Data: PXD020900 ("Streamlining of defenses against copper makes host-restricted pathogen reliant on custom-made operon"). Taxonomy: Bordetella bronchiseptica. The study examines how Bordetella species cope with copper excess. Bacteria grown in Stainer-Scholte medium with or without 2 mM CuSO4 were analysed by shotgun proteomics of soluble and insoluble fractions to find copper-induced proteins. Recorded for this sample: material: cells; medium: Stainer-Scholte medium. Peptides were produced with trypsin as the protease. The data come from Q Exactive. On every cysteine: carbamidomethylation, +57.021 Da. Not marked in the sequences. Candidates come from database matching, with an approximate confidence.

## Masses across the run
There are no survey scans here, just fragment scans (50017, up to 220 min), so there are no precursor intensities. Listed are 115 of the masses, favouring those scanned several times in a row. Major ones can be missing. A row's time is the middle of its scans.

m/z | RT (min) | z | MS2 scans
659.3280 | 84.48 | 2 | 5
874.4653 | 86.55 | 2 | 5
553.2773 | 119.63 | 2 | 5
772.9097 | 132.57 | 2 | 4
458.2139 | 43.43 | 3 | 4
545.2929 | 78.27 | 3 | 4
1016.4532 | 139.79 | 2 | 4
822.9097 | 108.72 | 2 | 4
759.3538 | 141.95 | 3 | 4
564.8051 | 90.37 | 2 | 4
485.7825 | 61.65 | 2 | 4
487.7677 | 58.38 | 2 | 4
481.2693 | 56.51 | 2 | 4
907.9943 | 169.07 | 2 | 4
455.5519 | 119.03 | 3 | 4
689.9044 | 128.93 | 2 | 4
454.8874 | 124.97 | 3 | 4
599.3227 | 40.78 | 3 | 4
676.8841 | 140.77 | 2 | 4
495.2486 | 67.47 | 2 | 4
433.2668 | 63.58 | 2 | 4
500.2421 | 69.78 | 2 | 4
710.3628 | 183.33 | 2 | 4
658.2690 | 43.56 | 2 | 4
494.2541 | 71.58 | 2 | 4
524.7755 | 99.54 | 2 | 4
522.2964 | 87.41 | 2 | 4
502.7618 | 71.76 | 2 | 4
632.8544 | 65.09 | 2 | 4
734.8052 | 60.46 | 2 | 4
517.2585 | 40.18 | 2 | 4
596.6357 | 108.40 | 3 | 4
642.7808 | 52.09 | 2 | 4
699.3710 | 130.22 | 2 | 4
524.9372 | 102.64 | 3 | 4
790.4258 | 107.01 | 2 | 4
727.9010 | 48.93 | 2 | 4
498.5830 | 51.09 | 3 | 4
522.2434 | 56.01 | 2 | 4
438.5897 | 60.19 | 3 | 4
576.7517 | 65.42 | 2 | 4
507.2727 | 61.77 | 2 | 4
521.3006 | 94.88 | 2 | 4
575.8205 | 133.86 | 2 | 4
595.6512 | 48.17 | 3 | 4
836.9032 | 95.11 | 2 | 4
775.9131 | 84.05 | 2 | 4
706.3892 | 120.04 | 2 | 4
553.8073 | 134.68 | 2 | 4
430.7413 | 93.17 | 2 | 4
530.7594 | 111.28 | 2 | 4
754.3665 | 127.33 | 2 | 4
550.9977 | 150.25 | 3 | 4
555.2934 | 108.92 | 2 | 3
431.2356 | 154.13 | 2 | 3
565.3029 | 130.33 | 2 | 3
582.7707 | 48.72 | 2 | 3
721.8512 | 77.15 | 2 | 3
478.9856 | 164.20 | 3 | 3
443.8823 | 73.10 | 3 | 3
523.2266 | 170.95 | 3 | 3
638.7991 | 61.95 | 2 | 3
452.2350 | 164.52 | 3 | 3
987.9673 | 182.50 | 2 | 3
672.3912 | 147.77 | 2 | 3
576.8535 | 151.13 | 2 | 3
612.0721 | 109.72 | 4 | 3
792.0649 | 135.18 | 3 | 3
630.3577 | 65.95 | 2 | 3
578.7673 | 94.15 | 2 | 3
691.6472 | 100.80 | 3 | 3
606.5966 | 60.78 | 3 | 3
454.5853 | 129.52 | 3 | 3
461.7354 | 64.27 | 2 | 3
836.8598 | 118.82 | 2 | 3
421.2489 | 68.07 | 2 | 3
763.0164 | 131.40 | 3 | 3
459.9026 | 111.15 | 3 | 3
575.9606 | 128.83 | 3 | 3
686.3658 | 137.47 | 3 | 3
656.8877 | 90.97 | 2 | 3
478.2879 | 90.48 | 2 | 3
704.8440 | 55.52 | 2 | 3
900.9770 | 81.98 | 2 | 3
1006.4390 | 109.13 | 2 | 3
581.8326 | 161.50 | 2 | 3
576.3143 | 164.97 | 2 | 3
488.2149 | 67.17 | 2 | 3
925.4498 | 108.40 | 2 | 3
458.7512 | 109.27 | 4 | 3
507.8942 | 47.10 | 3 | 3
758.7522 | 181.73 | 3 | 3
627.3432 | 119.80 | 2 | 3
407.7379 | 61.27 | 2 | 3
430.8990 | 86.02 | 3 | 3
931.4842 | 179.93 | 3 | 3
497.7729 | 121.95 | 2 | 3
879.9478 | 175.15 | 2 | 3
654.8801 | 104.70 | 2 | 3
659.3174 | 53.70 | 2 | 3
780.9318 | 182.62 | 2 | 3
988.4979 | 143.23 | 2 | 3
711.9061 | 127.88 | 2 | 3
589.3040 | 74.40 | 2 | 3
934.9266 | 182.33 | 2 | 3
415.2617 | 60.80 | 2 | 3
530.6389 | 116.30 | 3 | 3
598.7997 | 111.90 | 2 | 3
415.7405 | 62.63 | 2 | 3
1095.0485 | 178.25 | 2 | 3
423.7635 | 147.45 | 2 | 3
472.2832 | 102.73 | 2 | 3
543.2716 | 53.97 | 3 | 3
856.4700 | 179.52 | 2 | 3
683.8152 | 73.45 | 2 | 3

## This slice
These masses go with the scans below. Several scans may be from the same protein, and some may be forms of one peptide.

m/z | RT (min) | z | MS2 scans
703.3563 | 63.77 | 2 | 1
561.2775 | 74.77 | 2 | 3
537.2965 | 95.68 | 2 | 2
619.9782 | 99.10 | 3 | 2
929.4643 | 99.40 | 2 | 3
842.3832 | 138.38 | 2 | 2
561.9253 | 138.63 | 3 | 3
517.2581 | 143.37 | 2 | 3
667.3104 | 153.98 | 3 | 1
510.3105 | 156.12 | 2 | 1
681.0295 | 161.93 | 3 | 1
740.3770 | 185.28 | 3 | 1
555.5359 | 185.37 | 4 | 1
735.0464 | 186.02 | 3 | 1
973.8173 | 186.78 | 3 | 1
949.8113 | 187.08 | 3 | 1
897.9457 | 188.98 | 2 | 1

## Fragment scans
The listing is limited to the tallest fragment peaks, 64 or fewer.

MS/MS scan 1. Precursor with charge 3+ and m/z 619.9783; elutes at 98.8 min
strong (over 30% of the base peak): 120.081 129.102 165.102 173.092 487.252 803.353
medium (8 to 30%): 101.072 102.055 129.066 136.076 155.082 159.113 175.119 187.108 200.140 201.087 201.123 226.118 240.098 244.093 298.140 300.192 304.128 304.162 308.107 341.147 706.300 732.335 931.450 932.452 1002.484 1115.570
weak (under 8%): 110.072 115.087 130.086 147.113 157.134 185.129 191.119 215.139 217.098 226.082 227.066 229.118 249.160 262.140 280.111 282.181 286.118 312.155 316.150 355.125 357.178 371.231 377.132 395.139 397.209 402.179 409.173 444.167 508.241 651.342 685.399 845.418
Interpretation: AEQDISVLAKPGSEEER
How sure: 0.99
Matched peaks: [(175.119, "y1"), (304.162, "y2"), (706.300, "y6"), (803.353, "y7"), (402.179, "y7^2+"), (931.450, "y8"), (1002.484, "y9"), (1115.570, "y10"), (651.342, "y12^2+"), (201.087, "b2"), (173.092, "a2"), (282.181, "ISV-H2O internal"), (298.140, "DIS-H2O internal"), (300.192, "ISV internal"), (316.150, "DIS internal"), (357.178, "QDI internal"), (371.231, "SVLA internal"), (101.072, "imm(Q)"), (102.055, "imm(E)")]

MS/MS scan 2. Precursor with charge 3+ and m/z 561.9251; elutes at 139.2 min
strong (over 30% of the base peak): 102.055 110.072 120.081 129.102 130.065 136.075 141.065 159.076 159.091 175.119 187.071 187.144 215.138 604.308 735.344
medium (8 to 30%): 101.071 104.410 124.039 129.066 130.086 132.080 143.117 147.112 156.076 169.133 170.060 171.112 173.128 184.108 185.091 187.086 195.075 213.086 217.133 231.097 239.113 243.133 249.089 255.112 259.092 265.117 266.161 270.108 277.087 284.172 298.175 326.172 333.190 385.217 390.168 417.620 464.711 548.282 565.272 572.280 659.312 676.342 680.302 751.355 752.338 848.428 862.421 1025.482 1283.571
Interpretation: GETLEEYWQYTHK
How sure: 0.99
Matched peaks: [(147.112, "y1"), (284.172, "y2"), (385.217, "y3"), (548.282, "y4"), (676.342, "y5"), (862.421, "y6"), (1025.482, "y7"), (1283.571, "y9"), (187.071, "b2"), (129.102, "y1-H2O"), (130.086, "y1-NH3"), (266.161, "y2-H2O"), (184.108, "y3-H2O^2+"), (659.312, "y5-NH3"), (270.108, "b3-H2O"), (159.076, "a2"), (101.071, "imm(Q)"), (102.055, "imm(E)"), (110.072, "imm(H)"), (136.075, "imm(Y)"), (159.091, "imm(W)")]

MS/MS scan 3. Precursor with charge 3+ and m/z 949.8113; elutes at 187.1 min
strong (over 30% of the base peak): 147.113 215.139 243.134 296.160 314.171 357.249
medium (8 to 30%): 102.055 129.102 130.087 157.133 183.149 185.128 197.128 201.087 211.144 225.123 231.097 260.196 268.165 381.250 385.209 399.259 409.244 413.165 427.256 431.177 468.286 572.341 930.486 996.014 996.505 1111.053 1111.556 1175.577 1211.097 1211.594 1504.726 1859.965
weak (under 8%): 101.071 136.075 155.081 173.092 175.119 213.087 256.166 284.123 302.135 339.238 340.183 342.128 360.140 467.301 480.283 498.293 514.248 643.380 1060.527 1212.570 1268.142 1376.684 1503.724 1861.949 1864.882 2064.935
Interpretation: ELAIAETEMPGLMAIRDEYAASQPLK
How sure: 0.99
Matched peaks: [(147.113, "y1"), (260.196, "y2"), (357.249, "y3"), (572.341, "y5"), (643.380, "y6"), (1859.965, "y17"), (930.486, "y17^2+"), (996.014, "y18^2+"), (1060.527, "y19^2+"), (1111.053, "y20^2+"), (1175.577, "y21^2+"), (1211.097, "y22^2+"), (243.134, "b2"), (314.171, "b3"), (427.256, "b4"), (498.293, "b5"), (129.102, "y1-H2O"), (130.087, "y1-NH3"), (339.238, "y3-H2O"), (467.301, "y4-H2O"), (468.286, "y4-NH3"), (225.123, "b2-H2O"), (296.160, "b3-H2O"), (409.244, "b4-H2O"), (480.283, "b5-H2O"), (102.055, "a1"), (215.139, "a2"), (399.259, "a4"), (155.081, "PG internal"), (157.133, "LA-CO internal"), (173.092, "AE-CO internal"), (183.149, "PL-CO internal"), (185.128, "LA internal"), (201.087, "AE internal"), (211.144, "PL internal"), (213.087, "ET-H2O internal"), (231.097, "ET internal"), (256.166, "AIA internal"), (268.165, "PGL internal"), (284.123, "AET-H2O internal"), (302.135, "AET internal"), (342.128, "ETE-H2O internal"), (360.140, "ETE internal"), (385.209, "AIAE internal"), (431.177, "AETE internal"), (101.071, "imm(Q)"), (136.075, "imm(Y)"), (1111.556, "y20^2+ isotope"), (1211.594, "y22^2+ isotope")]

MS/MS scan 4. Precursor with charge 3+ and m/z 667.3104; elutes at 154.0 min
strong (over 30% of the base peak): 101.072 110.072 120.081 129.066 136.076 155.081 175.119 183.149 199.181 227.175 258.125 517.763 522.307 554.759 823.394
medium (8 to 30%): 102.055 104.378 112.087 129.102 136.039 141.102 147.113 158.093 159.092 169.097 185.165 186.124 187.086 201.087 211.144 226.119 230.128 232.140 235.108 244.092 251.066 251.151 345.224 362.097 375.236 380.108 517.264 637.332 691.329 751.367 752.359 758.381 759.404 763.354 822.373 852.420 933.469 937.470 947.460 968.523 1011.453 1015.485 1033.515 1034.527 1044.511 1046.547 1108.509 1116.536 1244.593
Interpretation: AGDFDLHQTYTNDFVTR
How sure: 0.99
Matched peaks: [(175.119, "y1"), (375.236, "y3"), (522.307, "y4"), (637.332, "y5"), (751.367, "y6"), (852.420, "y7"), (1015.485, "y8"), (1116.536, "y9"), (1244.593, "y10"), (691.329, "y11^2+"), (129.066, "b2"), (244.092, "b3"), (158.093, "y1-NH3"), (101.072, "a2"), (110.072, "imm(H)"), (112.087, "imm(R-NH3)"), (120.081, "imm(F)"), (136.076, "imm(Y)")]

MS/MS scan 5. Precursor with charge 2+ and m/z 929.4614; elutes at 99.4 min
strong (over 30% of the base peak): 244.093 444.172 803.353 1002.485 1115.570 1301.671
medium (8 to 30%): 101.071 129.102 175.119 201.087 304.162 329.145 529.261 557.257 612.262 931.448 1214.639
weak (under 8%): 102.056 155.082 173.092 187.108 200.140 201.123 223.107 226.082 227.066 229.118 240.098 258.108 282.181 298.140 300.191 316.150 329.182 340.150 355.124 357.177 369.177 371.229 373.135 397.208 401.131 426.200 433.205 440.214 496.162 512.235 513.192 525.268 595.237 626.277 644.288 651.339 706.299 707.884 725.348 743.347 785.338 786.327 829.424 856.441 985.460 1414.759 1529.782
Same neutral mass as scan 1, in a different charge state. Recurring here: that scan's y1, y2, y6, y7, y8, y9, y10 and y12^2+.
Interpretation: AEQDISVLAKPGSEEER
How sure: 0.99
Matched peaks: [(175.119, "y1"), (304.162, "y2"), (433.205, "y3"), (706.299, "y6"), (803.353, "y7"), (931.448, "y8"), (1002.485, "y9"), (1115.570, "y10"), (1214.639, "y11"), (1301.671, "y12"), (651.339, "y12^2+"), (1414.759, "y13"), (707.884, "y13^2+"), (1529.782, "y14"), (829.424, "y15^2+"), (201.087, "b2"), (329.145, "b3"), (444.172, "b4"), (557.257, "b5"), (644.288, "b6"), (856.441, "b8"), (785.338, "y7-H2O"), (786.327, "y7-NH3"), (985.460, "y9-NH3"), (626.277, "b6-H2O"), (725.348, "b7-H2O"), (173.092, "a2"), (529.261, "a5"), (155.082, "PG internal"), (187.108, "SV internal"), (200.140, "AK internal"), (201.123, "IS internal"), (229.118, "DI internal"), (240.098, "EQ-H2O internal"), (244.093, "QD internal"), (258.108, "EQ internal"), (282.181, "ISV-H2O internal"), (298.140, "DIS-H2O internal"), (300.191, "ISV internal"), (316.150, "DIS internal"), (355.124, "EQD-H2O internal"), (357.177, "QDI internal"), (371.229, "SVLA internal"), (373.135, "EQD internal"), (101.071, "imm(Q)"), (102.056, "imm(E)")]

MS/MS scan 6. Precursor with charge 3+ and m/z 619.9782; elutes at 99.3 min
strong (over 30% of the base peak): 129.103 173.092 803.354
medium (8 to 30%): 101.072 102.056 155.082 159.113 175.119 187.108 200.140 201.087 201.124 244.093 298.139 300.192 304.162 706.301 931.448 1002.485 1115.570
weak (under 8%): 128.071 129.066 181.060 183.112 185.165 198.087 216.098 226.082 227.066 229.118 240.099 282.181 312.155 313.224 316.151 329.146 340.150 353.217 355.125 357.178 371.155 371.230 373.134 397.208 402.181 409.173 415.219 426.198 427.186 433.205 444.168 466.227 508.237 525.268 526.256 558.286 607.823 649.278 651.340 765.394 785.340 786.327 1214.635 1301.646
Same precursor as scan 1. Recurring here: that scan's y2, y6, y7, y7^2+, y8, y9, y10 and y12^2+.
Interpretation: AEQDISVLAKPGSEEER
How sure: 0.99
Matched peaks: [(175.119, "y1"), (304.162, "y2"), (433.205, "y3"), (649.278, "y5"), (706.301, "y6"), (803.354, "y7"), (402.181, "y7^2+"), (931.448, "y8"), (466.227, "y8^2+"), (1002.485, "y9"), (1115.570, "y10"), (558.286, "y10^2+"), (1214.635, "y11"), (607.823, "y11^2+"), (651.340, "y12^2+"), (765.394, "y14^2+"), (201.087, "b2"), (329.146, "b3"), (444.168, "b4"), (785.340, "y7-H2O"), (786.327, "y7-NH3"), (173.092, "a2"), (155.082, "PG internal"), (159.113, "SV-CO internal"), (183.112, "IS-H2O internal"), (187.108, "SV internal"), (200.140, "AK internal"), (201.124, "IS internal"), (216.098, "QD-CO internal"), (229.118, "DI internal"), (244.093, "QD internal"), (282.181, "ISV-H2O internal"), (298.139, "DIS-H2O internal"), (300.192, "ISV internal"), (313.224, "LAK internal"), (316.151, "DIS internal"), (355.125, "EQD-H2O internal"), (357.178, "QDI internal"), (371.155, "PGSE internal"), (371.230, "SVLA internal"), (373.134, "EQD internal"), (415.219, "DISV internal"), (101.072, "imm(Q)"), (102.056, "imm(E)")]

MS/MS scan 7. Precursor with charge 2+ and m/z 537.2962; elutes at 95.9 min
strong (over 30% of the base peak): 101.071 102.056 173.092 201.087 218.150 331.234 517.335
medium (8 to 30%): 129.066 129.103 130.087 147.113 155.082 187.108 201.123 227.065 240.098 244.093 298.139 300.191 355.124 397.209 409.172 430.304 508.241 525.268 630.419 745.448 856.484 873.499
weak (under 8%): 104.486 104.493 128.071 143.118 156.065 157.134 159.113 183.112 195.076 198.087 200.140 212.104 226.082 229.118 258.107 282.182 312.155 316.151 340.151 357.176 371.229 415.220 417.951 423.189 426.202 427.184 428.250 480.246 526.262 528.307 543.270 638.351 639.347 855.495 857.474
Against scan 5, the neutral mass is about 784.33 Da lighter. The peaks in common include that scan's b2. Moved by the same mass: scan 5's y8 to 147.113 (y1 here), y9 to 218.150 (y2 here), y10 to 331.234 (y3 here), y11 to 430.304 (y4 here), y12 to 517.335 (y5 here).
Interpretation: AEQDISVLAK
How sure: 0.99
Matched peaks: [(147.113, "y1"), (218.150, "y2"), (331.234, "y3"), (430.304, "y4"), (517.335, "y5"), (630.419, "y6"), (745.448, "y7"), (873.499, "y8"), (201.087, "b2"), (129.103, "y1-H2O"), (130.087, "y1-NH3"), (200.140, "y2-H2O"), (201.123, "y2-NH3"), (855.495, "y8-H2O"), (856.484, "y8-NH3"), (428.250, "y8-H2O^2+"), (173.092, "a2"), (159.113, "SV-CO internal"), (187.108, "SV internal"), (229.118, "DI internal"), (240.098, "EQ-H2O internal"), (244.093, "QD internal"), (258.107, "EQ internal"), (282.182, "ISV-H2O internal"), (298.139, "DIS-H2O internal"), (300.191, "ISV internal"), (316.151, "DIS internal"), (357.176, "QDI internal"), (371.229, "SVLA internal"), (415.220, "DISV internal"), (101.071, "imm(Q)"), (102.056, "imm(E)")]

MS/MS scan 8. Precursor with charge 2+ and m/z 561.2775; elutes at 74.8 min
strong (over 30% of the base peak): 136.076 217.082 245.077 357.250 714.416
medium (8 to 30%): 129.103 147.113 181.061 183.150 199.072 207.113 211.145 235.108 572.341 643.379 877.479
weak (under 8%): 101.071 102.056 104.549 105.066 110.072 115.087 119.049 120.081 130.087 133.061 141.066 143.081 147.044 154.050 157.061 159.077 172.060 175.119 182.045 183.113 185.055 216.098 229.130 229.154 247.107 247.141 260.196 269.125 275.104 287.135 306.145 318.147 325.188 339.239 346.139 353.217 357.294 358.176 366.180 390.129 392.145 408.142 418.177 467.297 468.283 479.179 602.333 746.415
Relative to scan 3, this peptide measures about 1725.87 Da lighter. Shared peaks include scan 3's y1, y2, y3, y5 and y6.
Interpretation: DEYAASQPLK
How sure: 0.99
Matched peaks: [(147.113, "y1"), (260.196, "y2"), (357.250, "y3"), (572.341, "y5"), (643.379, "y6"), (714.416, "y7"), (877.479, "y8"), (245.077, "b2"), (408.142, "b3"), (479.179, "b4"), (129.103, "y1-H2O"), (130.087, "y1-NH3"), (339.239, "y3-H2O"), (467.297, "y4-H2O"), (468.283, "y4-NH3"), (390.129, "b3-H2O"), (217.082, "a2"), (115.087, "AA-CO internal"), (141.066, "AS-H2O internal"), (143.081, "AA internal"), (159.077, "AS internal"), (183.150, "PL-CO internal"), (207.113, "YA-CO internal"), (211.145, "PL internal"), (216.098, "SQ internal"), (235.108, "YA internal"), (269.125, "ASQ-H2O internal"), (287.135, "ASQ internal"), (306.145, "YAA internal"), (101.071, "imm(Q)"), (102.056, "imm(E)"), (136.076, "imm(Y)")]

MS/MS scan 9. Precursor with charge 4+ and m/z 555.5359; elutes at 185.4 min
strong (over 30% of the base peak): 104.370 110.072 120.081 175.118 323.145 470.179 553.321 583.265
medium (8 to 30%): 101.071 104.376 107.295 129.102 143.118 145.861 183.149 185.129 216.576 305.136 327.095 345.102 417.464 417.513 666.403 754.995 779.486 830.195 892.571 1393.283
Interpretation: HANM[Oxidation]ILDDGGDATLLLHLGAR
How sure: 0.90
Matched peaks: [(175.118, "y1"), (553.321, "y5"), (666.403, "y6"), (779.486, "y7"), (892.571, "y8"), (323.145, "b3"), (470.179, "b4"), (583.265, "b5"), (305.136, "b3-H2O"), (345.102, "DDGG internal"), (110.072, "imm(H)")]

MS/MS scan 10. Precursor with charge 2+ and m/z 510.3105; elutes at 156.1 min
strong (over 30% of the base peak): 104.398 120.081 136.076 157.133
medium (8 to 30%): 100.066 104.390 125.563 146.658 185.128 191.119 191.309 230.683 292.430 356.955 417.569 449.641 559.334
Interpretation: ALYLAVIEK
How sure: 0.60
Competing matches: something else 0.40
Matched peaks: [(185.128, "b2"), (157.133, "a2"), (136.076, "imm(Y)")]

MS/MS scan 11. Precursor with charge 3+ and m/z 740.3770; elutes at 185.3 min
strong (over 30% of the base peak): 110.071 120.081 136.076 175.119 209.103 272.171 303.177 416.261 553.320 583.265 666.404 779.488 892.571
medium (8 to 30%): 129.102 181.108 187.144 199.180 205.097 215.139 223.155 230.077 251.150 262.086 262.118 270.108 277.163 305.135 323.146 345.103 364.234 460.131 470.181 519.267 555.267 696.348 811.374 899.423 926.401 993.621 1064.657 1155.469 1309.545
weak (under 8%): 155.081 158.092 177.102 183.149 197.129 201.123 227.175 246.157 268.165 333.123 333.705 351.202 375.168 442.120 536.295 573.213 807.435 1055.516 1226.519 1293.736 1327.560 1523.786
The same neutral mass as scan 9, at another charge and at about the same time. The peaks in common include scan 9's b3, b4, b5, y1, y5, y6, y7 and y8.
Interpretation: HANM[Oxidation]ILDDGGDATLLLHLGAR
How sure: 0.99
Matched peaks: [(175.119, "y1"), (246.157, "y2"), (303.177, "y3"), (416.261, "y4"), (553.320, "y5"), (277.163, "y5^2+"), (666.404, "y6"), (333.705, "y6^2+"), (779.488, "y7"), (892.571, "y8"), (993.621, "y9"), (1064.657, "y10"), (1293.736, "y13"), (1523.786, "y15"), (209.103, "b2"), (323.146, "b3"), (470.181, "b4"), (583.265, "b5"), (696.348, "b6"), (811.374, "b7"), (926.401, "b8"), (1155.469, "b11"), (1226.519, "b12"), (1327.560, "b13"), (158.092, "y1-NH3"), (536.295, "y5-NH3"), (305.135, "b3-H2O"), (519.267, "b5-CH4SO"), (1309.545, "b13-H2O"), (181.108, "a2"), (555.267, "a5"), (187.144, "TL-CO internal"), (197.129, "TL-H2O internal"), (199.180, "IL-CO internal"), (215.139, "TL internal"), (223.155, "LH-CO internal"), (227.175, "IL internal"), (230.077, "DGG internal"), (251.150, "LH internal"), (262.086, "NM[Oxidation] internal"), (333.123, "ANM[Oxidation] internal"), (345.103, "DDGG internal"), (364.234, "LLH internal"), (375.168, "NM[Oxidation]I internal"), (110.071, "imm(H)")]

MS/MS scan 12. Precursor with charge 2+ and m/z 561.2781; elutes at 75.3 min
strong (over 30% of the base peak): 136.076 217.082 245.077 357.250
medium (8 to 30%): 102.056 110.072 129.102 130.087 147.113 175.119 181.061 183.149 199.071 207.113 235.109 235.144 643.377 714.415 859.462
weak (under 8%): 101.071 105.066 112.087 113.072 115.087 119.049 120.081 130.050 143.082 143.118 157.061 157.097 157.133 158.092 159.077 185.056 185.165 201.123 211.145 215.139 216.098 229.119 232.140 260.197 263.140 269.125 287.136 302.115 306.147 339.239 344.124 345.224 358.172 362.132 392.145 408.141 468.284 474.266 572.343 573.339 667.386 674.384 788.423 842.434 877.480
The same precursor as scan 8. Shared peaks include that scan's b3, y1, y2, y3, y5, y6, y7 and y8.
Interpretation: DEYAASQPLK
How sure: 0.99
Matched peaks: [(147.113, "y1"), (260.197, "y2"), (357.250, "y3"), (572.343, "y5"), (643.377, "y6"), (714.415, "y7"), (877.480, "y8"), (245.077, "b2"), (408.141, "b3"), (129.102, "y1-H2O"), (130.087, "y1-NH3"), (339.239, "y3-H2O"), (468.284, "y4-NH3"), (859.462, "y8-H2O"), (217.082, "a2"), (115.087, "AA-CO internal"), (143.082, "AA internal"), (159.077, "AS internal"), (183.149, "PL-CO internal"), (207.113, "YA-CO internal"), (211.145, "PL internal"), (216.098, "SQ internal"), (235.109, "YA internal"), (269.125, "ASQ-H2O internal"), (287.136, "ASQ internal"), (306.147, "YAA internal"), (358.172, "AASQ internal"), (101.071, "imm(Q)"), (102.056, "imm(E)"), (136.076, "imm(Y)")]

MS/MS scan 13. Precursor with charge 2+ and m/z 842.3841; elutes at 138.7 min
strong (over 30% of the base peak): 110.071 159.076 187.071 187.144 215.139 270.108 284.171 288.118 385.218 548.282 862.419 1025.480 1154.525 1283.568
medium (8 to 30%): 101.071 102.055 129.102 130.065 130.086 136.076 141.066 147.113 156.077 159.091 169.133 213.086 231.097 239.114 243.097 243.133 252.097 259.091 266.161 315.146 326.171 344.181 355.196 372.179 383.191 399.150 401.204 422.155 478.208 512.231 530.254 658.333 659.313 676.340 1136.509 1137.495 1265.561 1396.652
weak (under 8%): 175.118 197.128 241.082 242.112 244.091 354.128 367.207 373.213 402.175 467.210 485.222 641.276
The same neutral mass as scan 2, in a different charge state. The peaks in common include scan 2's y1, y2, y3, y4, y5, y6, y7 and y9.
Interpretation: GETLEEYWQYTHK
How sure: 0.99
Matched peaks: [(147.113, "y1"), (284.171, "y2"), (385.218, "y3"), (548.282, "y4"), (676.340, "y5"), (862.419, "y6"), (1025.480, "y7"), (1154.525, "y8"), (1283.568, "y9"), (1396.652, "y10"), (187.071, "b2"), (288.118, "b3"), (401.204, "b4"), (129.102, "y1-H2O"), (130.086, "y1-NH3"), (266.161, "y2-H2O"), (367.207, "y3-H2O"), (658.333, "y5-H2O"), (659.313, "y5-NH3"), (1137.495, "y8-NH3"), (1265.561, "y9-H2O"), (270.108, "b3-H2O"), (383.191, "b4-H2O"), (512.231, "b5-H2O"), (641.276, "b6-H2O"), (159.076, "a2"), (187.144, "TL-CO internal"), (197.128, "TL-H2O internal"), (213.086, "ET-H2O internal"), (215.139, "TL internal"), (231.097, "ET internal"), (239.114, "TH internal"), (241.082, "EE-H2O internal"), (243.133, "LE internal"), (259.091, "EE internal"), (315.146, "WQ internal"), (326.171, "ETL-H2O internal"), (344.181, "ETL internal"), (372.179, "LEE internal"), (402.175, "YTH internal"), (422.155, "EEY internal"), (478.208, "YWQ internal"), (101.071, "imm(Q)"), (102.055, "imm(E)"), (110.071, "imm(H)"), (136.076, "imm(Y)"), (159.091, "imm(W)")]

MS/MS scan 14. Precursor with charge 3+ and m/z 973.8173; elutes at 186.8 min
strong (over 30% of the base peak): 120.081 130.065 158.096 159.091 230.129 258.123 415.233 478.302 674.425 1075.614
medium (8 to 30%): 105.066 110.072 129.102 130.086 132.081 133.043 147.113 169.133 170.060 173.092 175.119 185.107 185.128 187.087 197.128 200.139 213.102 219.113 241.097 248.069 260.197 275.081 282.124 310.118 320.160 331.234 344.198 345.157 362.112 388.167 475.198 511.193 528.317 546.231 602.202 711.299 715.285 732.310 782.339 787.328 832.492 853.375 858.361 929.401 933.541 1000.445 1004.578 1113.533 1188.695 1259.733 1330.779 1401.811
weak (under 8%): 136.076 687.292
Interpretation: WASCNIFSTQDHAAAAIAATGTPVFAIK
How sure: 0.99
Matched peaks: [(147.113, "y1"), (260.197, "y2"), (331.234, "y3"), (478.302, "y4"), (674.425, "y6"), (832.492, "y8"), (933.541, "y9"), (1004.578, "y10"), (1075.614, "y11"), (1188.695, "y12"), (1259.733, "y13"), (1330.779, "y14"), (1401.811, "y15"), (258.123, "b2"), (345.157, "b3"), (732.310, "b6"), (129.102, "y1-H2O"), (130.086, "y1-NH3"), (602.202, "b5-NH3"), (715.285, "b6-NH3"), (230.129, "a2"), (169.133, "PV-CO internal"), (173.092, "AT internal"), (185.128, "AI internal"), (197.128, "PV internal"), (219.113, "FA internal"), (248.069, "SC internal"), (275.081, "CN internal"), (344.198, "PVF internal"), (362.112, "SCN internal"), (388.167, "CNI internal"), (415.233, "PVFA internal"), (475.198, "SCNI internal"), (528.317, "PVFAI internal"), (110.072, "imm(H)"), (120.081, "imm(F)"), (133.043, "imm(C(cam))"), (159.091, "imm(W)")]

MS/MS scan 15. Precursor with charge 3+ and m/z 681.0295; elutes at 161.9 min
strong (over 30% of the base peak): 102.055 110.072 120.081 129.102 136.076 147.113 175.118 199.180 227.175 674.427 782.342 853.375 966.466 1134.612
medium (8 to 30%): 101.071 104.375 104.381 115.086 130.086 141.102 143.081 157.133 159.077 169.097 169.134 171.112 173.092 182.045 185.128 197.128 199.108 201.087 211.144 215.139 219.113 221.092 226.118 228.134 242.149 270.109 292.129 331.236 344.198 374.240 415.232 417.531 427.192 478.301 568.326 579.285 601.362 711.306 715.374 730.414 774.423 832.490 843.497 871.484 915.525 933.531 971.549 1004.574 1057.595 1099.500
Compared with scan 14, this peptide measures about 878.36 Da lighter. Recurring here: scan 14's y1, y3, y4, y6, y8, y9 and y10.
Interpretation: STQDHAAAAIAATGTPVFAIK
How sure: 0.99
Matched peaks: [(147.113, "y1"), (331.236, "y3"), (478.301, "y4"), (674.427, "y6"), (832.490, "y8"), (933.531, "y9"), (1004.574, "y10"), (711.306, "b7"), (782.342, "b8"), (853.375, "b9"), (427.192, "b9^2+"), (966.466, "b10"), (129.102, "y1-H2O"), (130.086, "y1-NH3"), (915.525, "y9-H2O"), (1057.595, "y11-H2O"), (344.198, "PVF internal"), (415.232, "PVFA internal"), (101.071, "imm(Q)"), (110.072, "imm(H)"), (120.081, "imm(F)")]

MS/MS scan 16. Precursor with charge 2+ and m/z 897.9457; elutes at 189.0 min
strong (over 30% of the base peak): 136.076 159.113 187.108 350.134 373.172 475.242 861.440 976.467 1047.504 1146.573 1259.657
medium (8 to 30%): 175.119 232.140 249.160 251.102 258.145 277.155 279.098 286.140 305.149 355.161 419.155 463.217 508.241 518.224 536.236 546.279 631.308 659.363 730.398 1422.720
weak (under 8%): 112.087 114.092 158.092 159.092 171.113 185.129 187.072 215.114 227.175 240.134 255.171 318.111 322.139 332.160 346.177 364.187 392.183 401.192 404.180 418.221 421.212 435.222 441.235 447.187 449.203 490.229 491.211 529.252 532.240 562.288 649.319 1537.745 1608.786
Interpretation: SVADYIVADMALAGWGR
How sure: 0.99
Matched peaks: [(175.119, "y1"), (232.140, "y2"), (418.221, "y3"), (475.242, "y4"), (546.279, "y5"), (659.363, "y6"), (730.398, "y7"), (861.440, "y8"), (976.467, "y9"), (1047.504, "y10"), (1146.573, "y11"), (1259.657, "y12"), (1422.720, "y13"), (1537.745, "y14"), (1608.786, "y15"), (187.108, "b2"), (258.145, "b3"), (373.172, "b4"), (536.236, "b5"), (649.319, "b6"), (158.092, "y1-NH3"), (215.114, "y2-NH3"), (401.192, "y3-NH3"), (529.252, "y5-NH3"), (240.134, "b3-H2O"), (355.161, "b4-H2O"), (518.224, "b5-H2O"), (631.308, "b6-H2O"), (159.113, "a2"), (508.241, "a5"), (171.113, "VA internal"), (185.129, "AL internal"), (187.072, "AD internal"), (249.160, "YI-CO internal"), (251.102, "DY-CO internal"), (277.155, "YI internal"), (279.098, "DY internal"), (286.140, "VAD internal"), (318.111, "ADM internal"), (350.134, "ADY internal"), (392.183, "DYI internal"), (449.203, "VADY internal"), (463.217, "ADYI internal"), (112.087, "imm(R-NH3)"), (136.076, "imm(Y)"), (159.092, "imm(W)")]

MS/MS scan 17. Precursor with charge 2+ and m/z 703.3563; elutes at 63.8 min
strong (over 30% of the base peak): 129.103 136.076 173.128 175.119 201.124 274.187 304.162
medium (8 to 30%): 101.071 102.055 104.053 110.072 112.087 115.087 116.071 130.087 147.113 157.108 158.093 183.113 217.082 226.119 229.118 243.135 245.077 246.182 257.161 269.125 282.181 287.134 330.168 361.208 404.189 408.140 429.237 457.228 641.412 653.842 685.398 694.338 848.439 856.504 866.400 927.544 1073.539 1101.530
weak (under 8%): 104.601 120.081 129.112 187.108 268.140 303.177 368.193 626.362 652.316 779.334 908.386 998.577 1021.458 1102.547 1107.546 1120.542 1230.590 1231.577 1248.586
Against scan 12, this peptide measures about 284.16 Da heavier. Shared peaks include scan 12's b2 and b3. Moved by the same mass: that scan's y3 to 641.412 (y6 here), y5 to 856.504 (y8 here), y6 to 927.544 (y9 here), y7 to 998.577 (y10 here).
Interpretation: DEYAASQPLKGAR
How sure: 0.95
Matched peaks: [(175.119, "y1"), (303.177, "y3"), (641.412, "y6"), (856.504, "y8"), (927.544, "y9"), (998.577, "y10"), (245.077, "b2"), (408.140, "b3"), (157.108, "y1-H2O"), (158.093, "y1-NH3"), (217.082, "a2"), (257.161, "KGA internal"), (269.125, "ASQ-H2O internal"), (287.134, "ASQ internal"), (101.071, "imm(Q)"), (102.055, "imm(E)"), (112.087, "imm(R-NH3)"), (129.112, "imm(R)"), (136.076, "imm(Y)")]
Probable second peptide in the scan: RQVLEASMGEER (2+, m/z 702.85): y2 304.162, b5 626.362, y7 779.334, y8 908.386, y9 1021.458, b11 1230.590, y11 1248.586

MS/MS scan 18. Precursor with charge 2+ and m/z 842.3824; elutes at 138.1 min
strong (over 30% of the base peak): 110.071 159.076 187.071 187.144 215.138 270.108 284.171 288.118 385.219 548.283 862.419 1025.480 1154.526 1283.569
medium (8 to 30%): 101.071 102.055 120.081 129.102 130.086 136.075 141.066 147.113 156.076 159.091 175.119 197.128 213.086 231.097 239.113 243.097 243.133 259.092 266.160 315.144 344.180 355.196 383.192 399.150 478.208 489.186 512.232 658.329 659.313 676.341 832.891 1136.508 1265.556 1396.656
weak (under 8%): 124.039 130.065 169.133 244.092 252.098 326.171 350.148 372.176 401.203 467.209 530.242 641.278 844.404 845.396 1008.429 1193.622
The same neutral mass as scan 2, in a different charge state. The peaks in common include scan 2's y1, y2, y3, y4, y5, y6, y7 and y9.
Interpretation: GETLEEYWQYTHK
How sure: 0.99
Matched peaks: [(147.113, "y1"), (284.171, "y2"), (385.219, "y3"), (548.283, "y4"), (676.341, "y5"), (862.419, "y6"), (1025.480, "y7"), (1154.526, "y8"), (1283.569, "y9"), (1396.656, "y10"), (187.071, "b2"), (288.118, "b3"), (401.203, "b4"), (530.242, "b5"), (1008.429, "b8"), (129.102, "y1-H2O"), (130.086, "y1-NH3"), (266.160, "y2-H2O"), (658.329, "y5-H2O"), (659.313, "y5-NH3"), (844.404, "y6-H2O"), (845.396, "y6-NH3"), (1265.556, "y9-H2O"), (270.108, "b3-H2O"), (383.192, "b4-H2O"), (512.232, "b5-H2O"), (641.278, "b6-H2O"), (159.076, "a2"), (187.144, "TL-CO internal"), (197.128, "TL-H2O internal"), (213.086, "ET-H2O internal"), (215.138, "TL internal"), (231.097, "ET internal"), (239.113, "TH internal"), (243.133, "LE internal"), (259.092, "EE internal"), (315.144, "WQ internal"), (326.171, "ETL-H2O internal"), (344.180, "ETL internal"), (350.148, "YW internal"), (372.176, "LEE internal"), (478.208, "YWQ internal"), (101.071, "imm(Q)"), (102.055, "imm(E)"), (110.071, "imm(H)"), (136.075, "imm(Y)"), (159.091, "imm(W)")]

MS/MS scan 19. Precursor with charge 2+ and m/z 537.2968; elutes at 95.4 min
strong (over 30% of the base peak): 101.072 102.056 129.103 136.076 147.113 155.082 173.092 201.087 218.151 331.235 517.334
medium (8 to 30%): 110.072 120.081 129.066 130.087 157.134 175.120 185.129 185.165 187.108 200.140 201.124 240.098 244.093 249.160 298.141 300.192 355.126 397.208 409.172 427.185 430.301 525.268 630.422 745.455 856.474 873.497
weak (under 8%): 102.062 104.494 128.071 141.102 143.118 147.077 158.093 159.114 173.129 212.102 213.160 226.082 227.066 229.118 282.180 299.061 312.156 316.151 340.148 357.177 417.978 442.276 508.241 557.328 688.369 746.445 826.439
Same precursor as scan 7. Recurring here: scan 7's b2, y1, y2, y3, y4, y5, y6 and y8.
Interpretation: AEQDISVLAK
How sure: 0.99
Matched peaks: [(147.113, "y1"), (218.151, "y2"), (331.235, "y3"), (430.301, "y4"), (517.334, "y5"), (630.422, "y6"), (873.497, "y8"), (201.087, "b2"), (129.103, "y1-H2O"), (130.087, "y1-NH3"), (200.140, "y2-H2O"), (201.124, "y2-NH3"), (856.474, "y8-NH3"), (173.092, "a2"), (282.180, "ISV-H2O internal"), (298.141, "DIS-H2O internal"), (300.192, "ISV internal"), (316.151, "DIS internal"), (357.177, "QDI internal"), (101.072, "imm(Q)"), (102.056, "imm(E)")]

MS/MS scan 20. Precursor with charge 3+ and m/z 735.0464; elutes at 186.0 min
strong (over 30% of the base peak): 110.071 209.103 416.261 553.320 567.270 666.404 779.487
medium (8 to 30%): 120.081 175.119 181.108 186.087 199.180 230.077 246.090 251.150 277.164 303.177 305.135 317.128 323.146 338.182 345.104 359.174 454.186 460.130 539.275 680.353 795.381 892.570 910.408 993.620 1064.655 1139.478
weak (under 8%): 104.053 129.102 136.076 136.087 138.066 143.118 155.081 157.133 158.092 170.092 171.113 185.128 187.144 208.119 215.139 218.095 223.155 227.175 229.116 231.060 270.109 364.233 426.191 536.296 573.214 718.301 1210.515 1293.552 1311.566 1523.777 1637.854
Relative to scan 11, the neutral mass is about 15.99 Da lighter. Shared peaks include that scan's y5, y5^2+, y6, y7, y8, y9, y10 and y15. Moved by the same mass: that scan's b4 to 454.186, b5 to 567.270, b6 to 680.353, b7 to 795.381, b8 to 910.408.
Interpretation: HANMILDDGGDATLLLHLGAR
How sure: 0.99
Matched peaks: [(175.119, "y1"), (303.177, "y3"), (416.261, "y4"), (553.320, "y5"), (277.164, "y5^2+"), (666.404, "y6"), (779.487, "y7"), (892.570, "y8"), (993.620, "y9"), (1064.655, "y10"), (1523.777, "y15"), (209.103, "b2"), (323.146, "b3"), (454.186, "b4"), (567.270, "b5"), (680.353, "b6"), (795.381, "b7"), (910.408, "b8"), (1139.478, "b11"), (1210.515, "b12"), (1311.566, "b13"), (158.092, "y1-NH3"), (536.296, "y5-NH3"), (305.135, "b3-H2O"), (1293.552, "b13-H2O"), (181.108, "a2"), (426.191, "a4"), (539.275, "a5"), (143.118, "LG-CO internal"), (171.113, "LG internal"), (186.087, "AN internal"), (187.144, "TL-CO internal"), (199.180, "IL-CO internal"), (215.139, "TL internal"), (218.095, "NM-CO internal"), (223.155, "LH-CO internal"), (227.175, "IL internal"), (229.116, "LD internal"), (230.077, "DGG internal"), (231.060, "DD internal"), (246.090, "NM internal"), (251.150, "LH internal"), (317.128, "ANM internal"), (345.104, "DDGG internal"), (359.174, "NMI internal"), (364.233, "LLH internal"), (104.053, "imm(M)"), (110.071, "imm(H)")]

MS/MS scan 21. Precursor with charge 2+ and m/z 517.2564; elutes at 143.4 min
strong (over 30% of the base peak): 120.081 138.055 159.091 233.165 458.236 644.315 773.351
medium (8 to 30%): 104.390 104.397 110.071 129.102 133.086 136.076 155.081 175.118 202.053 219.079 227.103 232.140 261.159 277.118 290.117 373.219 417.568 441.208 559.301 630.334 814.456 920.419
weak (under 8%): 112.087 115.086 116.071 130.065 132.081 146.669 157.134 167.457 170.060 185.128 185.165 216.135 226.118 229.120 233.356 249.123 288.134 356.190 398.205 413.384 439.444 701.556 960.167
Interpretation: IFEWPEGR
How sure: 0.99
Matched peaks: [(175.118, "y1"), (232.140, "y2"), (458.236, "y4"), (644.315, "y5"), (773.351, "y6"), (920.419, "y7"), (261.159, "b2"), (441.208, "y4-NH3"), (233.165, "a2"), (227.103, "PE internal"), (249.123, "FE-CO internal"), (277.118, "FE internal"), (112.087, "imm(R-NH3)"), (120.081, "imm(F)"), (159.091, "imm(W)")]

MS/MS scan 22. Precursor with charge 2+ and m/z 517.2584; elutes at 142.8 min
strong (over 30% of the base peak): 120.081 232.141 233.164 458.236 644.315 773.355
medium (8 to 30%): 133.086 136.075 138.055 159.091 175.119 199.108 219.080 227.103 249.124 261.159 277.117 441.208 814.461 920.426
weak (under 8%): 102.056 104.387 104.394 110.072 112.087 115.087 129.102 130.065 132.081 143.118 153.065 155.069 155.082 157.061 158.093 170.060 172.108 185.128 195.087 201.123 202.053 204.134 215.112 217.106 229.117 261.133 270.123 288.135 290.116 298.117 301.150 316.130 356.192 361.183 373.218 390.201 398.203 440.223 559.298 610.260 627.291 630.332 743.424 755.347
The same precursor as scan 21. Recurring here: that scan's b2, y1, y2, y4, y5, y6 and y7.
Interpretation: IFEWPEGR
How sure: 0.99
Matched peaks: [(175.119, "y1"), (232.141, "y2"), (361.183, "y3"), (458.236, "y4"), (644.315, "y5"), (773.355, "y6"), (920.426, "y7"), (261.159, "b2"), (390.201, "b3"), (158.093, "y1-NH3"), (215.112, "y2-NH3"), (440.223, "y4-H2O"), (441.208, "y4-NH3"), (627.291, "y5-NH3"), (755.347, "y6-H2O"), (233.164, "a2"), (199.108, "PE-CO internal"), (227.103, "PE internal"), (249.124, "FE-CO internal"), (277.117, "FE internal"), (288.135, "EW-CO internal"), (298.117, "EW-H2O internal"), (316.130, "EW internal"), (102.056, "imm(E)"), (112.087, "imm(R-NH3)"), (120.081, "imm(F)"), (159.091, "imm(W)")]

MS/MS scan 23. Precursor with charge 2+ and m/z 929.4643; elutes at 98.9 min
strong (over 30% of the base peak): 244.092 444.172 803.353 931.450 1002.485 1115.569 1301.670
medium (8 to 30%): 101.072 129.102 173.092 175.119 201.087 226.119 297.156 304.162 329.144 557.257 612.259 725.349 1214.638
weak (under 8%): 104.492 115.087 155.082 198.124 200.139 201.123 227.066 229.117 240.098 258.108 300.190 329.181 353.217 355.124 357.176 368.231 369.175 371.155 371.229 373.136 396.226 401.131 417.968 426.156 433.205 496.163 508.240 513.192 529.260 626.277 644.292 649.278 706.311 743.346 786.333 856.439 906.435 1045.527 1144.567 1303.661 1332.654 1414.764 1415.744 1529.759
Same neutral mass as scan 1, at another charge and at about the same time. Shared peaks include scan 1's b2, y1, y2, y7, y8, y9 and y10.
Interpretation: AEQDISVLAKPGSEEER
How sure: 0.99
Matched peaks: [(175.119, "y1"), (304.162, "y2"), (433.205, "y3"), (649.278, "y5"), (803.353, "y7"), (931.450, "y8"), (1002.485, "y9"), (1115.569, "y10"), (1214.638, "y11"), (1301.670, "y12"), (1414.764, "y13"), (201.087, "b2"), (329.144, "b3"), (444.172, "b4"), (557.257, "b5"), (644.292, "b6"), (856.439, "b8"), (786.333, "y7-NH3"), (626.277, "b6-H2O"), (725.349, "b7-H2O"), (173.092, "a2"), (529.260, "a5"), (155.082, "PG internal"), (200.139, "AK internal"), (201.123, "IS internal"), (229.117, "DI internal"), (240.098, "EQ-H2O internal"), (244.092, "QD internal"), (258.108, "EQ internal"), (300.190, "ISV internal"), (355.124, "EQD-H2O internal"), (357.176, "QDI internal"), (371.155, "PGSE internal"), (371.229, "SVLA internal"), (373.136, "EQD internal"), (101.072, "imm(Q)")]

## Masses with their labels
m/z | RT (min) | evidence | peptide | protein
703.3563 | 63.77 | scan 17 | DEYAASQPLKGAR | ahcY
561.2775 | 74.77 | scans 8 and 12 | DEYAASQPLK | ahcY
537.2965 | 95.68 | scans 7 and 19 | AEQDISVLAK | ahcY
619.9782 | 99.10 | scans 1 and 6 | AEQDISVLAKPGSEEER | ahcY
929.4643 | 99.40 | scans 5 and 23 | AEQDISVLAKPGSEEER | ahcY
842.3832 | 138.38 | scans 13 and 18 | GETLEEYWQYTHK | ahcY
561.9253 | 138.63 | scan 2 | GETLEEYWQYTHK | ahcY
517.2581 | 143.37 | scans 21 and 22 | IFEWPEGR | ahcY
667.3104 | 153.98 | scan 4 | AGDFDLHQTYTNDFVTR | NMT1/THI5-like protein (A0ABR4RGG6)
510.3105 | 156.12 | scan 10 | ALYLAVIEK (uncertain) | NMT1/THI5-like protein (A0ABR4RGG6), if the peptide is right
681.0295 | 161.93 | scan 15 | STQDHAAAAIAATGTPVFAIK | ahcY
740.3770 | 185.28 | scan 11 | HANM[Oxidation]ILDDGGDATLLLHLGAR | ahcY
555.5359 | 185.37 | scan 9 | HANM[Oxidation]ILDDGGDATLLLHLGAR | ahcY
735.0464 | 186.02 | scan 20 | HANMILDDGGDATLLLHLGAR | ahcY
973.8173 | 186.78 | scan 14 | WASCNIFSTQDHAAAAIAATGTPVFAIK | ahcY
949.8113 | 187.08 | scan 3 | ELAIAETEMPGLMAIRDEYAASQPLK | ahcY
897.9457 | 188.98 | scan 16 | SVADYIVADMALAGWGR | ahcY

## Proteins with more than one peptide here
- Scans 1, 2, 3, 5, 6, 7, 8, 9, 11, 12, 13, 14, 15, 16, 17, 18, 19, 20, 21, 22 and 23: 11 peptides of Adenosylhomocysteinase (ahcY, Q7WQX5). These scans cover residues 8-24, 26-54 and 81-167 of its 472 residues.